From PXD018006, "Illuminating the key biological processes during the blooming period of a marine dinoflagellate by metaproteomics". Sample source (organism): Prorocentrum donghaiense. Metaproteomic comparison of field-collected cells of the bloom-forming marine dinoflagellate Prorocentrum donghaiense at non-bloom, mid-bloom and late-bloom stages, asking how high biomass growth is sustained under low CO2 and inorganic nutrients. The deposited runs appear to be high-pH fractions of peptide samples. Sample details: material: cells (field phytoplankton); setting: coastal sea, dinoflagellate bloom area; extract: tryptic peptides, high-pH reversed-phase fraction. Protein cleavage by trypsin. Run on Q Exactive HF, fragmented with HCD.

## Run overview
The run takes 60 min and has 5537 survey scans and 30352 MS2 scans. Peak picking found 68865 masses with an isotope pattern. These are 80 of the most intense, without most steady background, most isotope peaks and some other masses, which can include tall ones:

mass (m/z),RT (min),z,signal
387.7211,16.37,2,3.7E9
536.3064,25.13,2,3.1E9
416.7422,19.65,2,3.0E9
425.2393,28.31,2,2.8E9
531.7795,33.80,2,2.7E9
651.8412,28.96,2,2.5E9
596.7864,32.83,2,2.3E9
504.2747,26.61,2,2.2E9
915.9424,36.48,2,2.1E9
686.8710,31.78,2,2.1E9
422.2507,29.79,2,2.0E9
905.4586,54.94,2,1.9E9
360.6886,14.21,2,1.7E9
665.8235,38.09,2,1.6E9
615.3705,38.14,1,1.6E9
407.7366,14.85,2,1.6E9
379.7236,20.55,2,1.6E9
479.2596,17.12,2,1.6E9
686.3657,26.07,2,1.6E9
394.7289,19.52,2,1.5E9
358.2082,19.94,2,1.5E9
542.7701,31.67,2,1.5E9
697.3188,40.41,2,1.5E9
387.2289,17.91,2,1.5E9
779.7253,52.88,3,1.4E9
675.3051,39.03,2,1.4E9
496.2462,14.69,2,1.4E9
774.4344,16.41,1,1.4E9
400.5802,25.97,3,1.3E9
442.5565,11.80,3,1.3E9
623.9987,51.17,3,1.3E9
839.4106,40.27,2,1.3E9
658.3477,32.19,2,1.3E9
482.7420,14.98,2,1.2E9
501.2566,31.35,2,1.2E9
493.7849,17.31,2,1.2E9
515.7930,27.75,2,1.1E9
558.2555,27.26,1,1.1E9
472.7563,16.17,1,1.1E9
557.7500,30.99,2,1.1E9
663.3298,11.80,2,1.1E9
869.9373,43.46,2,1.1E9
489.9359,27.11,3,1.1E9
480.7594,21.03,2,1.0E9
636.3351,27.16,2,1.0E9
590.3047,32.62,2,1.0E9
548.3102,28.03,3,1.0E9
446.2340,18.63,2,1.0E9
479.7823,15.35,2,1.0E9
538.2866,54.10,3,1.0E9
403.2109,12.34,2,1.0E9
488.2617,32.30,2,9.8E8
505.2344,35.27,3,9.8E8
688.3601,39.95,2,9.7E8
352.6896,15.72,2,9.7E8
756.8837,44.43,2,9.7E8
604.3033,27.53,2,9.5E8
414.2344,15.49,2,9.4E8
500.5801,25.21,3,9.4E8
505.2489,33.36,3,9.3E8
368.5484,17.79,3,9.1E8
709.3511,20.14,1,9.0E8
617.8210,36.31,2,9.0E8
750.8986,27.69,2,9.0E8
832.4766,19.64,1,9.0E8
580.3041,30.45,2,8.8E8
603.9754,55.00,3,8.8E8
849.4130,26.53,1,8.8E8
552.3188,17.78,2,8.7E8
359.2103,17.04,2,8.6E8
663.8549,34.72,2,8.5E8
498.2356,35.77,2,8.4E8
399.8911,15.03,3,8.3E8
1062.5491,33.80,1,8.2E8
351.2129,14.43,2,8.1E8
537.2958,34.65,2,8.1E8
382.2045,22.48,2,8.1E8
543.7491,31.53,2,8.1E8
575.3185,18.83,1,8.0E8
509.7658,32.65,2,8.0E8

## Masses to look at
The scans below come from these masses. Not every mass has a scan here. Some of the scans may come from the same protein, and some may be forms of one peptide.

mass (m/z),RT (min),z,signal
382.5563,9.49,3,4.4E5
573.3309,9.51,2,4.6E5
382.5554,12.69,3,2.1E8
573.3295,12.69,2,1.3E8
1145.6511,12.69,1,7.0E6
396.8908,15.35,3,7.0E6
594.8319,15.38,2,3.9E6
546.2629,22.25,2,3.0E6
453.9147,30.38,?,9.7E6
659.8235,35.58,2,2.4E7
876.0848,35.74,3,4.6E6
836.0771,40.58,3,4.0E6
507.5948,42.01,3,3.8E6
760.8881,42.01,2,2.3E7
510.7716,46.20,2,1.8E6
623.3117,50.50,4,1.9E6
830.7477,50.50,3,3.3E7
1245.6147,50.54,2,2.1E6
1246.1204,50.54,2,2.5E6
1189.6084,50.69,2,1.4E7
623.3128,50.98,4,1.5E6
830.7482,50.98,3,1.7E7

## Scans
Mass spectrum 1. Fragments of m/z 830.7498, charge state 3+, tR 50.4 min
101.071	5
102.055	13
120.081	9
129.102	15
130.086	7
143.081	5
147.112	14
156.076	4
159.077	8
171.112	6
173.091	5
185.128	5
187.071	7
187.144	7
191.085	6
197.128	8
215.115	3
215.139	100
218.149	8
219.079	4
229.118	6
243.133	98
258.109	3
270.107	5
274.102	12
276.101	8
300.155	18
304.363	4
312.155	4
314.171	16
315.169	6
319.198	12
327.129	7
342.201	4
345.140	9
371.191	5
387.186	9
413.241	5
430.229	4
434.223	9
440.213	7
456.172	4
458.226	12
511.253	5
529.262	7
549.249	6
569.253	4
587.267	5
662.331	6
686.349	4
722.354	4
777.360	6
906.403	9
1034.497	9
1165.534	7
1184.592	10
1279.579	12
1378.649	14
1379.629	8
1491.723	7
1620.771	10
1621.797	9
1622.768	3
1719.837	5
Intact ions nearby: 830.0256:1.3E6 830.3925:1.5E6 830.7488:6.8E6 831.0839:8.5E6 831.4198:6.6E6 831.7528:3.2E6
Top hit: LEASGELAVEIVNMKEDLDDTAK
Certainty: very strong
Not ruled out: none
Protein: Uncharacterized protein (PCOR1329_LOCUS66987, A0ABN9WG09, Prorocentrum cordatum)
Peak annotations:
a2: 215.139
b2: 243.133
internal GEL: 300.155
b3: 314.171
y1-18: 129.102
y12: 1378.649
y1: 147.112
imm E: 102.055
y3: 319.198
y11: 1279.579
internal SGE: 274.102
b5: 458.226
y14: 1620.771
y4: 434.223
y8: 906.403
internal SGEL: 387.186
internal EASG: 345.140
y9: 1034.497
internal AS: 159.077
y2: 218.149
y1-17: 130.086
internal GE: 187.071
b5-18: 440.213
y13: 1491.723
y10: 1165.534
internal VE: 229.118
y6: 662.331
internal AV: 171.112
y5: 549.249
y7: 777.360
internal GELA: 371.191
b6: 587.267
internal TA: 173.091
internal ELAV: 413.241
internal LA: 185.128
y15: 1719.837
b6-18: 569.253
a5: 430.229
internal VEI: 342.201

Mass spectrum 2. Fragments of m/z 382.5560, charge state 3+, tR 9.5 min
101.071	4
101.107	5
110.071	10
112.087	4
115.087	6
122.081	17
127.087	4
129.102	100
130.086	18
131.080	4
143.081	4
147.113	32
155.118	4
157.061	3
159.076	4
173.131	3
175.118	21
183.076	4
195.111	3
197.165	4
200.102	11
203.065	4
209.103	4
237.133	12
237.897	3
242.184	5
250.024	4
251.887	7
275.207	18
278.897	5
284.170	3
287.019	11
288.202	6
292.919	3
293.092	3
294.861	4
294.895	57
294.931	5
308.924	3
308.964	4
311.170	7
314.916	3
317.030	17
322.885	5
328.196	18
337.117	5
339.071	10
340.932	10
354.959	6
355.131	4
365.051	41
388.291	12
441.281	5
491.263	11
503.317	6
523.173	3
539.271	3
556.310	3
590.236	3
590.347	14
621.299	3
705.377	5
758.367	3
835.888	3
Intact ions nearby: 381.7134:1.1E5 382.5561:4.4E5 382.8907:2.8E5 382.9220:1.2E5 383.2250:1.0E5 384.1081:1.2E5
Top hit: KAQLDSDIKK
Certainty: very strong
Not ruled out: none
Protein: Uncharacterized protein (PCOR1329_LOCUS66987, A0ABN9WG09, Prorocentrum cordatum)
Peak annotations:
y1-18: 129.102
y1: 147.113
y1-17: 130.086
y2: 275.207
b3: 328.196
y5: 590.347
y3: 388.291
b3-17: 311.170
y4: 503.317
b4: 441.281
a1: 101.107
y6: 705.377
imm Q: 101.071
b5: 556.310
b7: 758.367

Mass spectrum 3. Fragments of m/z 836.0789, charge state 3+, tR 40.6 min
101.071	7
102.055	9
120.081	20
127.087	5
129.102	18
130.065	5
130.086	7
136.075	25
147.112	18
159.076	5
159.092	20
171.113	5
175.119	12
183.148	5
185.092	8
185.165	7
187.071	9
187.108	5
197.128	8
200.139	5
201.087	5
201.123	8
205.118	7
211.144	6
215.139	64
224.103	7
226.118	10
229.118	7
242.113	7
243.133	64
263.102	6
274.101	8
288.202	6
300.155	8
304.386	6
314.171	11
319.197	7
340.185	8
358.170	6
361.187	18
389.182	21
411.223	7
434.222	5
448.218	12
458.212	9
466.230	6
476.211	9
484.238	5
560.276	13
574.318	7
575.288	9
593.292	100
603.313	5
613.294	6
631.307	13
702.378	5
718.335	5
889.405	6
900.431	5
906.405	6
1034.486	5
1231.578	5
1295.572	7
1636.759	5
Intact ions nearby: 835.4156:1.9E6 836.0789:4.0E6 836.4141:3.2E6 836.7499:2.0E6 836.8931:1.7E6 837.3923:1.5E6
Relative to scan 1, this peptide measures about 15.99 Da heavier. Shared peaks include that scan's b2, b3, y1, y3, y4, y8 and y9. Shifted by that mass: that scan's y11 to 1295.572, y14 to 1636.759.
Top hit: LEASGELAVEIVNM[Oxidation]KEDLDDTAK
Certainty: strong
Not ruled out: none
Protein: Uncharacterized protein (PCOR1329_LOCUS66987, A0ABN9WG09, Prorocentrum cordatum)
Peak annotations:
b2: 243.133
a2: 215.139
y7^2+: 389.182
y1-18: 129.102
y1: 147.112
b3: 314.171
imm E: 102.055
internal SGE: 274.101
internal GEL: 300.155
y2-17: 201.123
y3: 319.197
y1-17: 130.086
y11: 1295.572
y8: 906.405
y2-18: 200.139
y4: 434.222
y9: 1034.486
y14: 1636.759
y11-64: 1231.578

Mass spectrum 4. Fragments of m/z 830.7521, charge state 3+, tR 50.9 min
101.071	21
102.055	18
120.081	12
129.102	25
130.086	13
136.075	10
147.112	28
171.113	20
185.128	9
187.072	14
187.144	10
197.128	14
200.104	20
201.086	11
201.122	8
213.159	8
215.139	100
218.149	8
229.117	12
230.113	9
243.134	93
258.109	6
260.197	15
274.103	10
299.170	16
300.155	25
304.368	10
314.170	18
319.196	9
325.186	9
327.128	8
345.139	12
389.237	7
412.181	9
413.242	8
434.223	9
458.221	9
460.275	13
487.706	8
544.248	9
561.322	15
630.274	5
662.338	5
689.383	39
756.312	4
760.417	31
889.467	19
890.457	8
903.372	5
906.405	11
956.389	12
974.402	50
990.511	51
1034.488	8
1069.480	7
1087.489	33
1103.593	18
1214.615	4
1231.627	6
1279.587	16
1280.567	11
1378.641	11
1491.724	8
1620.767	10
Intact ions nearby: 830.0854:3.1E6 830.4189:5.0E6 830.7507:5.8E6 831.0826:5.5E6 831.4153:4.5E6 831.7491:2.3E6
Same precursor as scan 1. Recurring here: scan 1's y4, y6, y8, y9, y11, y12, y13 and y14.
Top hit: LEASGELAVEIVNMKEDLDDTAK
Certainty: strong
Not ruled out: none
Protein: Uncharacterized protein (PCOR1329_LOCUS66987, A0ABN9WG09, Prorocentrum cordatum)
Peak annotations:
a2: 215.139
b2: 243.134
y1: 147.112
y1-18: 129.102
internal GEL: 300.155
imm E: 102.055
b3: 314.170
y11: 1279.587
y1-17: 130.086
internal EASG: 345.139
y12: 1378.641
y8: 906.405
internal SGE: 274.103
y14: 1620.767
y4: 434.223
b5: 458.221
y3: 319.196
y9: 1034.488
y2: 218.149
y2-17: 201.122
y13: 1491.724
y6: 662.338

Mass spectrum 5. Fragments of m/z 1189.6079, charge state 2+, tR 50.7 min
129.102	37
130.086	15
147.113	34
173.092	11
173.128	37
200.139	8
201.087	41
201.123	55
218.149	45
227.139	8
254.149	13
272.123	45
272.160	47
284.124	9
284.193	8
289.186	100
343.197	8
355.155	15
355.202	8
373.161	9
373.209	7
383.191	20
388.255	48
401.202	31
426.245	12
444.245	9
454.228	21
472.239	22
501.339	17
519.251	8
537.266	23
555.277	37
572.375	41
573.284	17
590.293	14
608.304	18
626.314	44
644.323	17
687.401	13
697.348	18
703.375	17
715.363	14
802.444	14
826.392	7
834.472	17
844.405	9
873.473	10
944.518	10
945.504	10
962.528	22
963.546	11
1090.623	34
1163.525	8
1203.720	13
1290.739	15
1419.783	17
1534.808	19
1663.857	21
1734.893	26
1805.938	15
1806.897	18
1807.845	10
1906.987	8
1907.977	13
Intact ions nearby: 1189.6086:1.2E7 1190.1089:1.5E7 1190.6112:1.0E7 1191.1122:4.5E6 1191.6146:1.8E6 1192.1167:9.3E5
Top hit: no confident match

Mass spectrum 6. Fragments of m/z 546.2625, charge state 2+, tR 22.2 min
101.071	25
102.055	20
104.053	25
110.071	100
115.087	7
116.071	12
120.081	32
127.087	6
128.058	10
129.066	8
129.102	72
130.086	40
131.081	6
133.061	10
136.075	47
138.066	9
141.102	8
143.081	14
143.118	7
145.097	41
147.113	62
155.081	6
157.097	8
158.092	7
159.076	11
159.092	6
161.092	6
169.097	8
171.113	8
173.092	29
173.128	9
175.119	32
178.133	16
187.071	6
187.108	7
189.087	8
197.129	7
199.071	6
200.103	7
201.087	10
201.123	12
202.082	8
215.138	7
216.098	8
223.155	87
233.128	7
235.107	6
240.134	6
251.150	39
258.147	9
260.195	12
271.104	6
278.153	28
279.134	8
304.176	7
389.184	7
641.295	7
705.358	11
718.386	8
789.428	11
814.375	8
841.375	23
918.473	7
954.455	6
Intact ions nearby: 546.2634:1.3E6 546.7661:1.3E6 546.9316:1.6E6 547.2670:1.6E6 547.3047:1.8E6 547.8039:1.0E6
Top hit: HIAESFEMK
Certainty: very strong
Not ruled out: none
Protein: 1,3-beta-glucan synthase (PCOR1329_LOCUS37473, A0ABN9TD17, Prorocentrum cordatum)
Peak annotations:
imm H: 110.071
a2: 223.155
y1-18: 129.102
y1: 147.113
y1-17: 130.086
b2: 251.150
imm F: 120.081
internal AE-28: 173.092
y2: 278.153
imm M: 104.053
y7: 841.375
imm E: 102.055
internal AE: 201.087
b7: 814.375
y3-18: 389.184
y5: 641.295
b3-18: 304.176
y8: 954.455
internal SF: 235.107

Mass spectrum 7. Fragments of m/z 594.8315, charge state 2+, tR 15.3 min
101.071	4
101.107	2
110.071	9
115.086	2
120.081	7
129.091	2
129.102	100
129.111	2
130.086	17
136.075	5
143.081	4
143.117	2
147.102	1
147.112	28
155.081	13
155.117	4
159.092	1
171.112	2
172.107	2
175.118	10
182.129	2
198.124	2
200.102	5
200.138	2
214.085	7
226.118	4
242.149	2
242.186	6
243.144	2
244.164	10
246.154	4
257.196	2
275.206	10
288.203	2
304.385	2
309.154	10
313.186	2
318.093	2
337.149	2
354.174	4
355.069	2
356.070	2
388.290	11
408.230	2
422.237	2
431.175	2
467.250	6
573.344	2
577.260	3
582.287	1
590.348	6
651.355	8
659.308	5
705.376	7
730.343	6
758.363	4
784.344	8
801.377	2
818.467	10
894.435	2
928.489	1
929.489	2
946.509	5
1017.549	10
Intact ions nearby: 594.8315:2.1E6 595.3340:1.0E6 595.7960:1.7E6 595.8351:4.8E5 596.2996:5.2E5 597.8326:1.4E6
Compared with scan 2, the neutral mass is about 43.00 Da heavier. Recurring here: that scan's y1, y2, y3, y5 and y6. Moved by the same mass: that scan's b7 to 801.377.
Top hit: [Carbamyl]-KAQLDSDIKK
Certainty: strong
Not ruled out: none
Protein: Uncharacterized protein (PCOR1329_LOCUS66987, A0ABN9WG09, Prorocentrum cordatum)
Peak annotations:
y1-18: 129.102
y1: 147.112
y1-17: 130.086
y3: 388.290
y2: 275.206
y9: 1017.549
y7: 818.467
b7-17: 784.344
y6: 705.376
y5: 590.348
y8: 946.509
b3-17: 354.174
imm Q: 101.071
b2-17: 226.118
b2: 243.144
y2-18: 257.196
internal AQL: 313.186
b1: 172.107
y8-17: 929.489
internal DSD: 318.093
internal LDSD: 431.175
b7: 801.377
imm K: 101.107
b5-17: 582.287

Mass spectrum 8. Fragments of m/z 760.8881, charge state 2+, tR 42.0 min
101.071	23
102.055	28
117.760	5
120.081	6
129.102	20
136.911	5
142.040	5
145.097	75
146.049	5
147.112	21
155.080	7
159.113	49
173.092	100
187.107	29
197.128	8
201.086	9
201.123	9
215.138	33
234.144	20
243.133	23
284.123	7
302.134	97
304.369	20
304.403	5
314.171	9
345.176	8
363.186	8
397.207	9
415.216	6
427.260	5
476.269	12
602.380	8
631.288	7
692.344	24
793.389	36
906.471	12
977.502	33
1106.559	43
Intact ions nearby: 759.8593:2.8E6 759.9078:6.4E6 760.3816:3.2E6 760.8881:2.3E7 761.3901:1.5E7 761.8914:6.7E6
Top hit: TAEIEALTSEIESK
Certainty: very strong
Not ruled out: none
Protein: Uncharacterized protein (PCOR1329_LOCUS66987, A0ABN9WG09, Prorocentrum cordatum)
Peak annotations:
b2: 173.092
b3: 302.134
a2: 145.097
y10: 1106.559
y7: 793.389
y9: 977.502
internal LT: 215.138
imm E: 102.055
y6: 692.344
internal EI: 243.133
y1: 147.112
y2: 234.144
y1-18: 129.102
y8: 906.471
y4: 476.269
internal AE: 201.086
internal AEI: 314.171
y3-18: 345.176
y3: 363.186
internal LT-18: 197.128
b2-18: 155.080
b3-18: 284.123
b4: 415.216

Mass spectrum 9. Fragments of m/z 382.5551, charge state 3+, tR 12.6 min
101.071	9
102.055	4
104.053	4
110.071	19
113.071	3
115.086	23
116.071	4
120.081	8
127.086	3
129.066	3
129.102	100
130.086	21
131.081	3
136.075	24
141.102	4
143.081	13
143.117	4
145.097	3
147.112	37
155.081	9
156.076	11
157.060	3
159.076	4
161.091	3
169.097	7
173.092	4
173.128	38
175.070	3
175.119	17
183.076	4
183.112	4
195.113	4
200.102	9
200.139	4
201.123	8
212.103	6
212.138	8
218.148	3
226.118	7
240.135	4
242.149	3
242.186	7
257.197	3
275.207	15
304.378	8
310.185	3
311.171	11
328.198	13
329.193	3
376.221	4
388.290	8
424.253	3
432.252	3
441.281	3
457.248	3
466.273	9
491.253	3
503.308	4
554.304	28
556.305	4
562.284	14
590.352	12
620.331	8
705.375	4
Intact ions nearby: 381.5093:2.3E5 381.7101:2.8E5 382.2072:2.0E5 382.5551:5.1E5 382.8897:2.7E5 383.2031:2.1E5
Same precursor as scan 2, but 3 min later. Recurring here: that scan's b3, b4, b5, y1, y2, y3, y5 and y6.
Top hit: KAQLDSDIKK
Certainty: very strong
Not ruled out: none
Protein: Uncharacterized protein (PCOR1329_LOCUS66987, A0ABN9WG09, Prorocentrum cordatum)
Peak annotations:
y1-18: 129.102
y1: 147.112
y1-17: 130.086
y2: 275.207
b3: 328.198
y5: 590.352
b3-17: 311.171
imm Q: 101.071
y3: 388.290
b4-18^2+: 212.138
y6: 705.375
b5: 556.305
b2: 200.139
b2-17: 183.112
b4-17: 424.253
b4: 441.281
b3-18: 310.185
y2-18: 257.197

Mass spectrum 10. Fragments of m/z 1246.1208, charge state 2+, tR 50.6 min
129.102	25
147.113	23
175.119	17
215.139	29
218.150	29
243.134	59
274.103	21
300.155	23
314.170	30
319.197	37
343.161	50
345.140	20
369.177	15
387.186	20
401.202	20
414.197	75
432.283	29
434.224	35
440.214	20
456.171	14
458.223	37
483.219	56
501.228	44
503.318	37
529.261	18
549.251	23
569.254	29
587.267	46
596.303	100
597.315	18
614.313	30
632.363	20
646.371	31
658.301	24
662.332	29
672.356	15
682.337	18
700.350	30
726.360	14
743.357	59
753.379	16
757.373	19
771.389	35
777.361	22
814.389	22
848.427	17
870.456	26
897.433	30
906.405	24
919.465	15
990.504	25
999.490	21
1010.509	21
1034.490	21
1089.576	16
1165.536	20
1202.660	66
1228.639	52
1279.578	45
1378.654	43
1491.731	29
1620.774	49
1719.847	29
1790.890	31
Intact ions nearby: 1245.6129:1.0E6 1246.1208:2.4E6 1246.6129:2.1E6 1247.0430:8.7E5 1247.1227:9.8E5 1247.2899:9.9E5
Top hit: LEASGELAVEIVNMKEDLDDTAK via the M+1 peak
Certainty: very strong
Not ruled out: none
Protein: Uncharacterized protein (PCOR1329_LOCUS66987, A0ABN9WG09, Prorocentrum cordatum)
Peak annotations:
b2: 243.134
y14: 1620.774
b6: 587.267
y11: 1279.578
y12: 1378.654
y3: 319.197
b5: 458.223
y4: 434.224
b8: 771.389
y16: 1790.890
b7: 700.350
b3: 314.170
b6-18: 569.254
y6: 662.332
y2: 218.150
y13: 1491.731
y15: 1719.847
a2: 215.139
b9: 870.456
y1-18: 129.102
y8: 906.405
y1: 147.113
internal GEL: 300.155
y5: 549.251
y7: 777.361
y9: 1034.490
b10: 999.490
internal SGE: 274.103
internal SGEL: 387.186
b5-18: 440.214
internal EASG: 345.140
y10: 1165.536
b4: 401.202
b7-18: 682.337
b16-18^2+: 848.427
b8-18: 753.379
a7: 672.356

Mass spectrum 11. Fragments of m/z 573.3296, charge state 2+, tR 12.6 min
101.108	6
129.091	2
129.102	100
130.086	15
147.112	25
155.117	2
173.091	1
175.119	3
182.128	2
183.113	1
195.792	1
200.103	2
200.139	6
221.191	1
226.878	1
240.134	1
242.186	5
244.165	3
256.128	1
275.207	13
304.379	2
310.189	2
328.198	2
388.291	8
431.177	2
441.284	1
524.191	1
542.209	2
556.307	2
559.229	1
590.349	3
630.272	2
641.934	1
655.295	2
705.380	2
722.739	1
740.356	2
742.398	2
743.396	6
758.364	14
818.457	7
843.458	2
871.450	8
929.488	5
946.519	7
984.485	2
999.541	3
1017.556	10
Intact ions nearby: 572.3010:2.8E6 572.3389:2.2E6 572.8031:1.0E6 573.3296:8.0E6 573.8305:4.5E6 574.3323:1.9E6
The same neutral mass as scan 9, at another charge and at about the same time. Recurring here: scan 9's b3, b4, b5, y1, y2, y3, y5 and y6.
Top hit: KAQLDSDIKK
Certainty: very strong
Not ruled out: none
Protein: Uncharacterized protein (PCOR1329_LOCUS66987, A0ABN9WG09, Prorocentrum cordatum)
Peak annotations:
y1-18: 129.102
y1: 147.112
y1-17: 130.086
b7: 758.364
y2: 275.207
y9: 1017.556
b8: 871.450
y3: 388.291
y7: 818.457
y8: 946.519
a1: 101.108
b2: 200.139
internal IK: 242.186
y8-17: 929.488
y5: 590.349
b9: 999.541
internal AQ: 200.103
b5: 556.307
b3: 328.198
internal LDSD: 431.177
b3-18: 310.189
a8: 843.458
b7-18: 740.356
y6: 705.380
b2-18: 182.128
b2-17: 183.113
b4: 441.284

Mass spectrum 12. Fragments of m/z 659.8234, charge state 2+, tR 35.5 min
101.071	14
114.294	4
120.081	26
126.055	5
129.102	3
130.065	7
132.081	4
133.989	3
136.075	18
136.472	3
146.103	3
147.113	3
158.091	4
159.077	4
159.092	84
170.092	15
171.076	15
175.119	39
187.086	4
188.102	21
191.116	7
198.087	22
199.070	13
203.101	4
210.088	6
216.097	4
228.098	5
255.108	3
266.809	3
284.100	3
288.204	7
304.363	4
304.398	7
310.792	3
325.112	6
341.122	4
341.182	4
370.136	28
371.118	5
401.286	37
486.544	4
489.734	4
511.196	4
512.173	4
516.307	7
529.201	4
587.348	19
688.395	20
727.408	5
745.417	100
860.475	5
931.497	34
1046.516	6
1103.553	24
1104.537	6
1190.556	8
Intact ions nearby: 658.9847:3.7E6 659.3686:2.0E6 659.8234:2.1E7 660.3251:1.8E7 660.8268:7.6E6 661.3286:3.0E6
Top hit: QSGDWGTADLIR
Certainty: very strong
Not ruled out: none
Protein: Cysteinyl-tRNA ligase anticodon binding domain-containing protein (PCOR1329_LOCUS85420, A0ABN9YII1, Prorocentrum cordatum)
Peak annotations:
y7: 745.417
imm W: 159.092
y1: 175.119
y3: 401.286
y8: 931.497
b4-18: 370.136
y10: 1103.553
b2-18: 198.087
a2: 188.102
y6: 688.395
y5: 587.348
a1: 101.071
b2-17: 199.070
y4: 516.307
y2: 288.204
y9: 1046.516
b4-17: 371.118
y7-18: 727.408
b2: 216.097
internal GT: 159.077
y1-17: 158.091
b3-18: 255.108

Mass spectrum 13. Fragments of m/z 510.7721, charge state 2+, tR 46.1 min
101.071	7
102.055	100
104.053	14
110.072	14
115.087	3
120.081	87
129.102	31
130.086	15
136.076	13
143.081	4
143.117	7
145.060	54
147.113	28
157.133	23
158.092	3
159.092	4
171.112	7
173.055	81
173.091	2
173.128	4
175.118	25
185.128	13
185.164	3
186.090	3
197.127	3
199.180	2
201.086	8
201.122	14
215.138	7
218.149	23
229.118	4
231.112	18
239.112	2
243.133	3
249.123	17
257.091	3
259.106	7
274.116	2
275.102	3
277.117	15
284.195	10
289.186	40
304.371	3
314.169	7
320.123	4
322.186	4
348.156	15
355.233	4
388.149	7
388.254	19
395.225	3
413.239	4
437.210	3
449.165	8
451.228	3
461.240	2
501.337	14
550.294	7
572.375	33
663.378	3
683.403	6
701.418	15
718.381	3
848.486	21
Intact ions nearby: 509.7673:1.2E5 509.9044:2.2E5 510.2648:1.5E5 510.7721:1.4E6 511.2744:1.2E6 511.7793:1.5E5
Top hit: [Carbamyl]-EFEALVAAK
Certainty: strong
Not ruled out: none
Protein: Uncharacterized protein (PCOR1329_LOCUS64218, A0ABN9W8Z2, Prorocentrum cordatum)
Peak annotations:
imm E: 102.055
imm F: 120.081
b1: 173.055
a1: 145.060
y3: 289.186
y6: 572.375
y1-18: 129.102
y1: 147.113
internal AL-28: 157.133
y2: 218.149
y8: 848.486
y4: 388.254
internal FE-28: 249.123
y1-17: 130.086
y7: 701.418
internal FE: 277.117
internal FEA: 348.156
y5: 501.337
y2-17: 201.122
internal AL: 185.128
internal ALV: 284.195
internal EA: 201.086
b3: 449.165
internal VA: 171.112
internal FE-18: 259.106
internal EAL: 314.169
internal VA-28: 143.117
y7-18: 683.403
b2: 320.123
internal EALV: 413.239
internal ALVA: 355.233
internal AA: 143.081
internal AA-28: 115.087
internal EA-28: 173.091
internal FEAL: 461.240

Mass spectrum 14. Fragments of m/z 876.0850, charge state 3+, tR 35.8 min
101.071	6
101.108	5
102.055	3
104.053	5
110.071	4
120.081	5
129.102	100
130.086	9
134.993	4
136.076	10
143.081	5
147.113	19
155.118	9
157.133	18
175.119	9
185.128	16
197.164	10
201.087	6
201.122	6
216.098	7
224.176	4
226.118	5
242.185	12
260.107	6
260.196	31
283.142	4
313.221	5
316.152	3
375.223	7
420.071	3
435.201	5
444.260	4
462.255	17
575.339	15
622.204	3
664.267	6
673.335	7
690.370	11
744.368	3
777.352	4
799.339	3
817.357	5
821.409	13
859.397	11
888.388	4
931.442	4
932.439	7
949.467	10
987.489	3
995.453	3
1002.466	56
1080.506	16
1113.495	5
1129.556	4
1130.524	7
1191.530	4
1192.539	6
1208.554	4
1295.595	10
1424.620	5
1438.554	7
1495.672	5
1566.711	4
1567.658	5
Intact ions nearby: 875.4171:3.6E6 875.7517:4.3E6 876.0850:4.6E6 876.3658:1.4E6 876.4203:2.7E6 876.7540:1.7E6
Top hit: KIAMNDADKAAAESQMQMDISDLK via the M+2 peak
Certainty: very strong
Not ruled out: none
Protein: Uncharacterized protein (PCOR1329_LOCUS36823, A0ABN9T960, Prorocentrum cordatum)
Peak annotations:
y1-18: 129.102
y2: 260.196
y1: 147.113
internal IA-28: 157.133
y4: 462.255
y9: 1080.506
internal IA: 185.128
y5: 575.339
y7: 821.409
b2: 242.185
b8: 859.397
y6: 690.370
y11: 1295.595
y8: 949.467
y1-17: 130.086
y3: 375.223
y8-17: 932.439
internal SQ: 216.098
b6: 673.335
y10-17 isotope: 1192.539
imm Q: 101.071
internal QM: 260.107
internal AE: 201.087
internal IS: 201.122
internal AA: 143.081
imm M: 104.053
b3: 313.221
a1: 101.108
y13: 1495.672
b2-18: 224.176
b4: 444.260
y10-17: 1191.530
y10: 1208.554
y14: 1566.711
b11: 1129.556
internal DIS: 316.152
imm E: 102.055
b7: 744.368
b9: 987.489

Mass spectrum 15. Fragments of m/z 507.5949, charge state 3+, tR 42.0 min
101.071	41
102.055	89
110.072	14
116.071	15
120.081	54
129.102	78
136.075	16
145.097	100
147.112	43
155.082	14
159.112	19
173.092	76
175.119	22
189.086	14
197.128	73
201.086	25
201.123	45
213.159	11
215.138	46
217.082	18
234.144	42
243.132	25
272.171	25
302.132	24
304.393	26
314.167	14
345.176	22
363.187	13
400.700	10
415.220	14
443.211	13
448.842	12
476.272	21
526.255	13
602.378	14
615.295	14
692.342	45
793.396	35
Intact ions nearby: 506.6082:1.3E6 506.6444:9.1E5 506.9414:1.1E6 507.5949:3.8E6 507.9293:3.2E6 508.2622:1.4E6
The same neutral mass as scan 8, in a different charge state and at about the same time. Shared peaks include that scan's b3, b4, y1, y2, y3, y4, y6 and y7.
Top hit: TAEIEALTSEIESK
Certainty: very strong
Not ruled out: none
Protein: Uncharacterized protein (PCOR1329_LOCUS66987, A0ABN9WG09, Prorocentrum cordatum)
Peak annotations:
a2: 145.097
imm E: 102.055
y1-18: 129.102
b2: 173.092
y6: 692.342
y1: 147.112
y2: 234.144
y7: 793.396
b3: 302.132
y3-18: 345.176
y4: 476.272
internal AEI: 314.167
b2-18: 155.082
b6: 615.295
b4: 415.220
y3: 363.187
b5-18: 526.255
internal AEIE: 443.211

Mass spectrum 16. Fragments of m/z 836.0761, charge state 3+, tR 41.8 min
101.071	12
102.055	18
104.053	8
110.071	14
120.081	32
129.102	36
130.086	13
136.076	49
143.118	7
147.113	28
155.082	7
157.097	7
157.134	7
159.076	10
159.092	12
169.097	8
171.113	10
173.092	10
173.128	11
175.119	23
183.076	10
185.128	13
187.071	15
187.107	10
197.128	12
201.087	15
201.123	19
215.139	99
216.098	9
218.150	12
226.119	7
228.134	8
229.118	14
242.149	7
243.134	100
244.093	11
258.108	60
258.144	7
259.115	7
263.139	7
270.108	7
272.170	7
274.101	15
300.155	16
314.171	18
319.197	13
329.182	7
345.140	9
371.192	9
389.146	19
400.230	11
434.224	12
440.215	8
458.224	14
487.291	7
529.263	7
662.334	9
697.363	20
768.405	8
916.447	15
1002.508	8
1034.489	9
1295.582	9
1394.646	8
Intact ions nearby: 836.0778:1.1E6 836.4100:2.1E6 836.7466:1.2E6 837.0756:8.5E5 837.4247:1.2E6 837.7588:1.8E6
The same precursor as scan 3. Recurring here: that scan's b2, b3, y1, y3, y4, y9 and y11.
Top hit: LEASGELAVEIVNM[Oxidation]KEDLDDTAK
Certainty: very strong
Not ruled out: none
Protein: Uncharacterized protein (PCOR1329_LOCUS66987, A0ABN9WG09, Prorocentrum cordatum)
Peak annotations:
b2: 243.134
a2: 215.139
y1-18: 129.102
y1: 147.113
y2-17: 201.123
imm E: 102.055
b3: 314.171
internal GEL: 300.155
internal SGE: 274.101
b5: 458.224
y3: 319.197
y1-17: 130.086
y2: 218.150
y4: 434.224
internal ASG: 216.098
internal EASG: 345.140
y9: 1034.489
y11: 1295.582
internal GELA: 371.192
y6: 662.334
b5-18: 440.215
y12: 1394.646
imm M: 104.053

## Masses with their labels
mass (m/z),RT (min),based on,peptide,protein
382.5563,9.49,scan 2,KAQLDSDIKK,Uncharacterized protein (A0ABN9WG09)
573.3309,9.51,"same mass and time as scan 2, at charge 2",KAQLDSDIKK,Uncharacterized protein (A0ABN9WG09)
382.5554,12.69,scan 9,KAQLDSDIKK,Uncharacterized protein (A0ABN9WG09)
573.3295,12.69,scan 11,KAQLDSDIKK,Uncharacterized protein (A0ABN9WG09)
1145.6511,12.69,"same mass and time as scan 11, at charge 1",KAQLDSDIKK,Uncharacterized protein (A0ABN9WG09)
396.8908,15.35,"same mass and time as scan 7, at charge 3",[Carbamyl]-KAQLDSDIKK,Uncharacterized protein (A0ABN9WG09)
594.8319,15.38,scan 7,[Carbamyl]-KAQLDSDIKK,Uncharacterized protein (A0ABN9WG09)
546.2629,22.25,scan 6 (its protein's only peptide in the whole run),HIAESFEMK,"1,3-beta-glucan synthase (A0ABN9TD17) (rests on one peptide)"
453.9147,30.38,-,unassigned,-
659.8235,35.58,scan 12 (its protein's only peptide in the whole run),QSGDWGTADLIR,Cysteinyl-tRNA ligase anticodon binding domain-containing protein (A0ABN9YII1) (rests on one peptide)
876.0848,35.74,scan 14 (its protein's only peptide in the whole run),KIAMNDADKAAAESQMQMDISDLK via the M+2 peak,Uncharacterized protein (A0ABN9T960) (rests on one peptide)
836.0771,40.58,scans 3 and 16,LEASGELAVEIVNM[Oxidation]KEDLDDTAK,Uncharacterized protein (A0ABN9WG09)
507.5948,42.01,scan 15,TAEIEALTSEIESK,Uncharacterized protein (A0ABN9WG09)
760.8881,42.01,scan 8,TAEIEALTSEIESK,Uncharacterized protein (A0ABN9WG09)
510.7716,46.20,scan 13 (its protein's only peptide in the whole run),[Carbamyl]-EFEALVAAK,Uncharacterized protein (A0ABN9W8Z2) (rests on one peptide)
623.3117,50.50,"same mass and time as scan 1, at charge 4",LEASGELAVEIVNMKEDLDDTAK,Uncharacterized protein (A0ABN9WG09)
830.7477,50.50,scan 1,LEASGELAVEIVNMKEDLDDTAK,Uncharacterized protein (A0ABN9WG09)
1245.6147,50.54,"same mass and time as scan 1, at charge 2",LEASGELAVEIVNMKEDLDDTAK,Uncharacterized protein (A0ABN9WG09)
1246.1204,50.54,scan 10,LEASGELAVEIVNMKEDLDDTAK via the M+1 peak,Uncharacterized protein (A0ABN9WG09)
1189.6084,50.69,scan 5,unassigned,-
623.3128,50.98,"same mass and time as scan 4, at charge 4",LEASGELAVEIVNMKEDLDDTAK,Uncharacterized protein (A0ABN9WG09)
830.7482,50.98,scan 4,LEASGELAVEIVNMKEDLDDTAK,Uncharacterized protein (A0ABN9WG09)

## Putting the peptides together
- Scans 1, 2, 3, 4, 7, 8, 9, 10, 11, 15 and 16: 3 peptides of Uncharacterized protein (PCOR1329_LOCUS66987, A0ABN9WG09, Prorocentrum cordatum). These scans cover residues 111-120 and 255-291 of its 409 residues.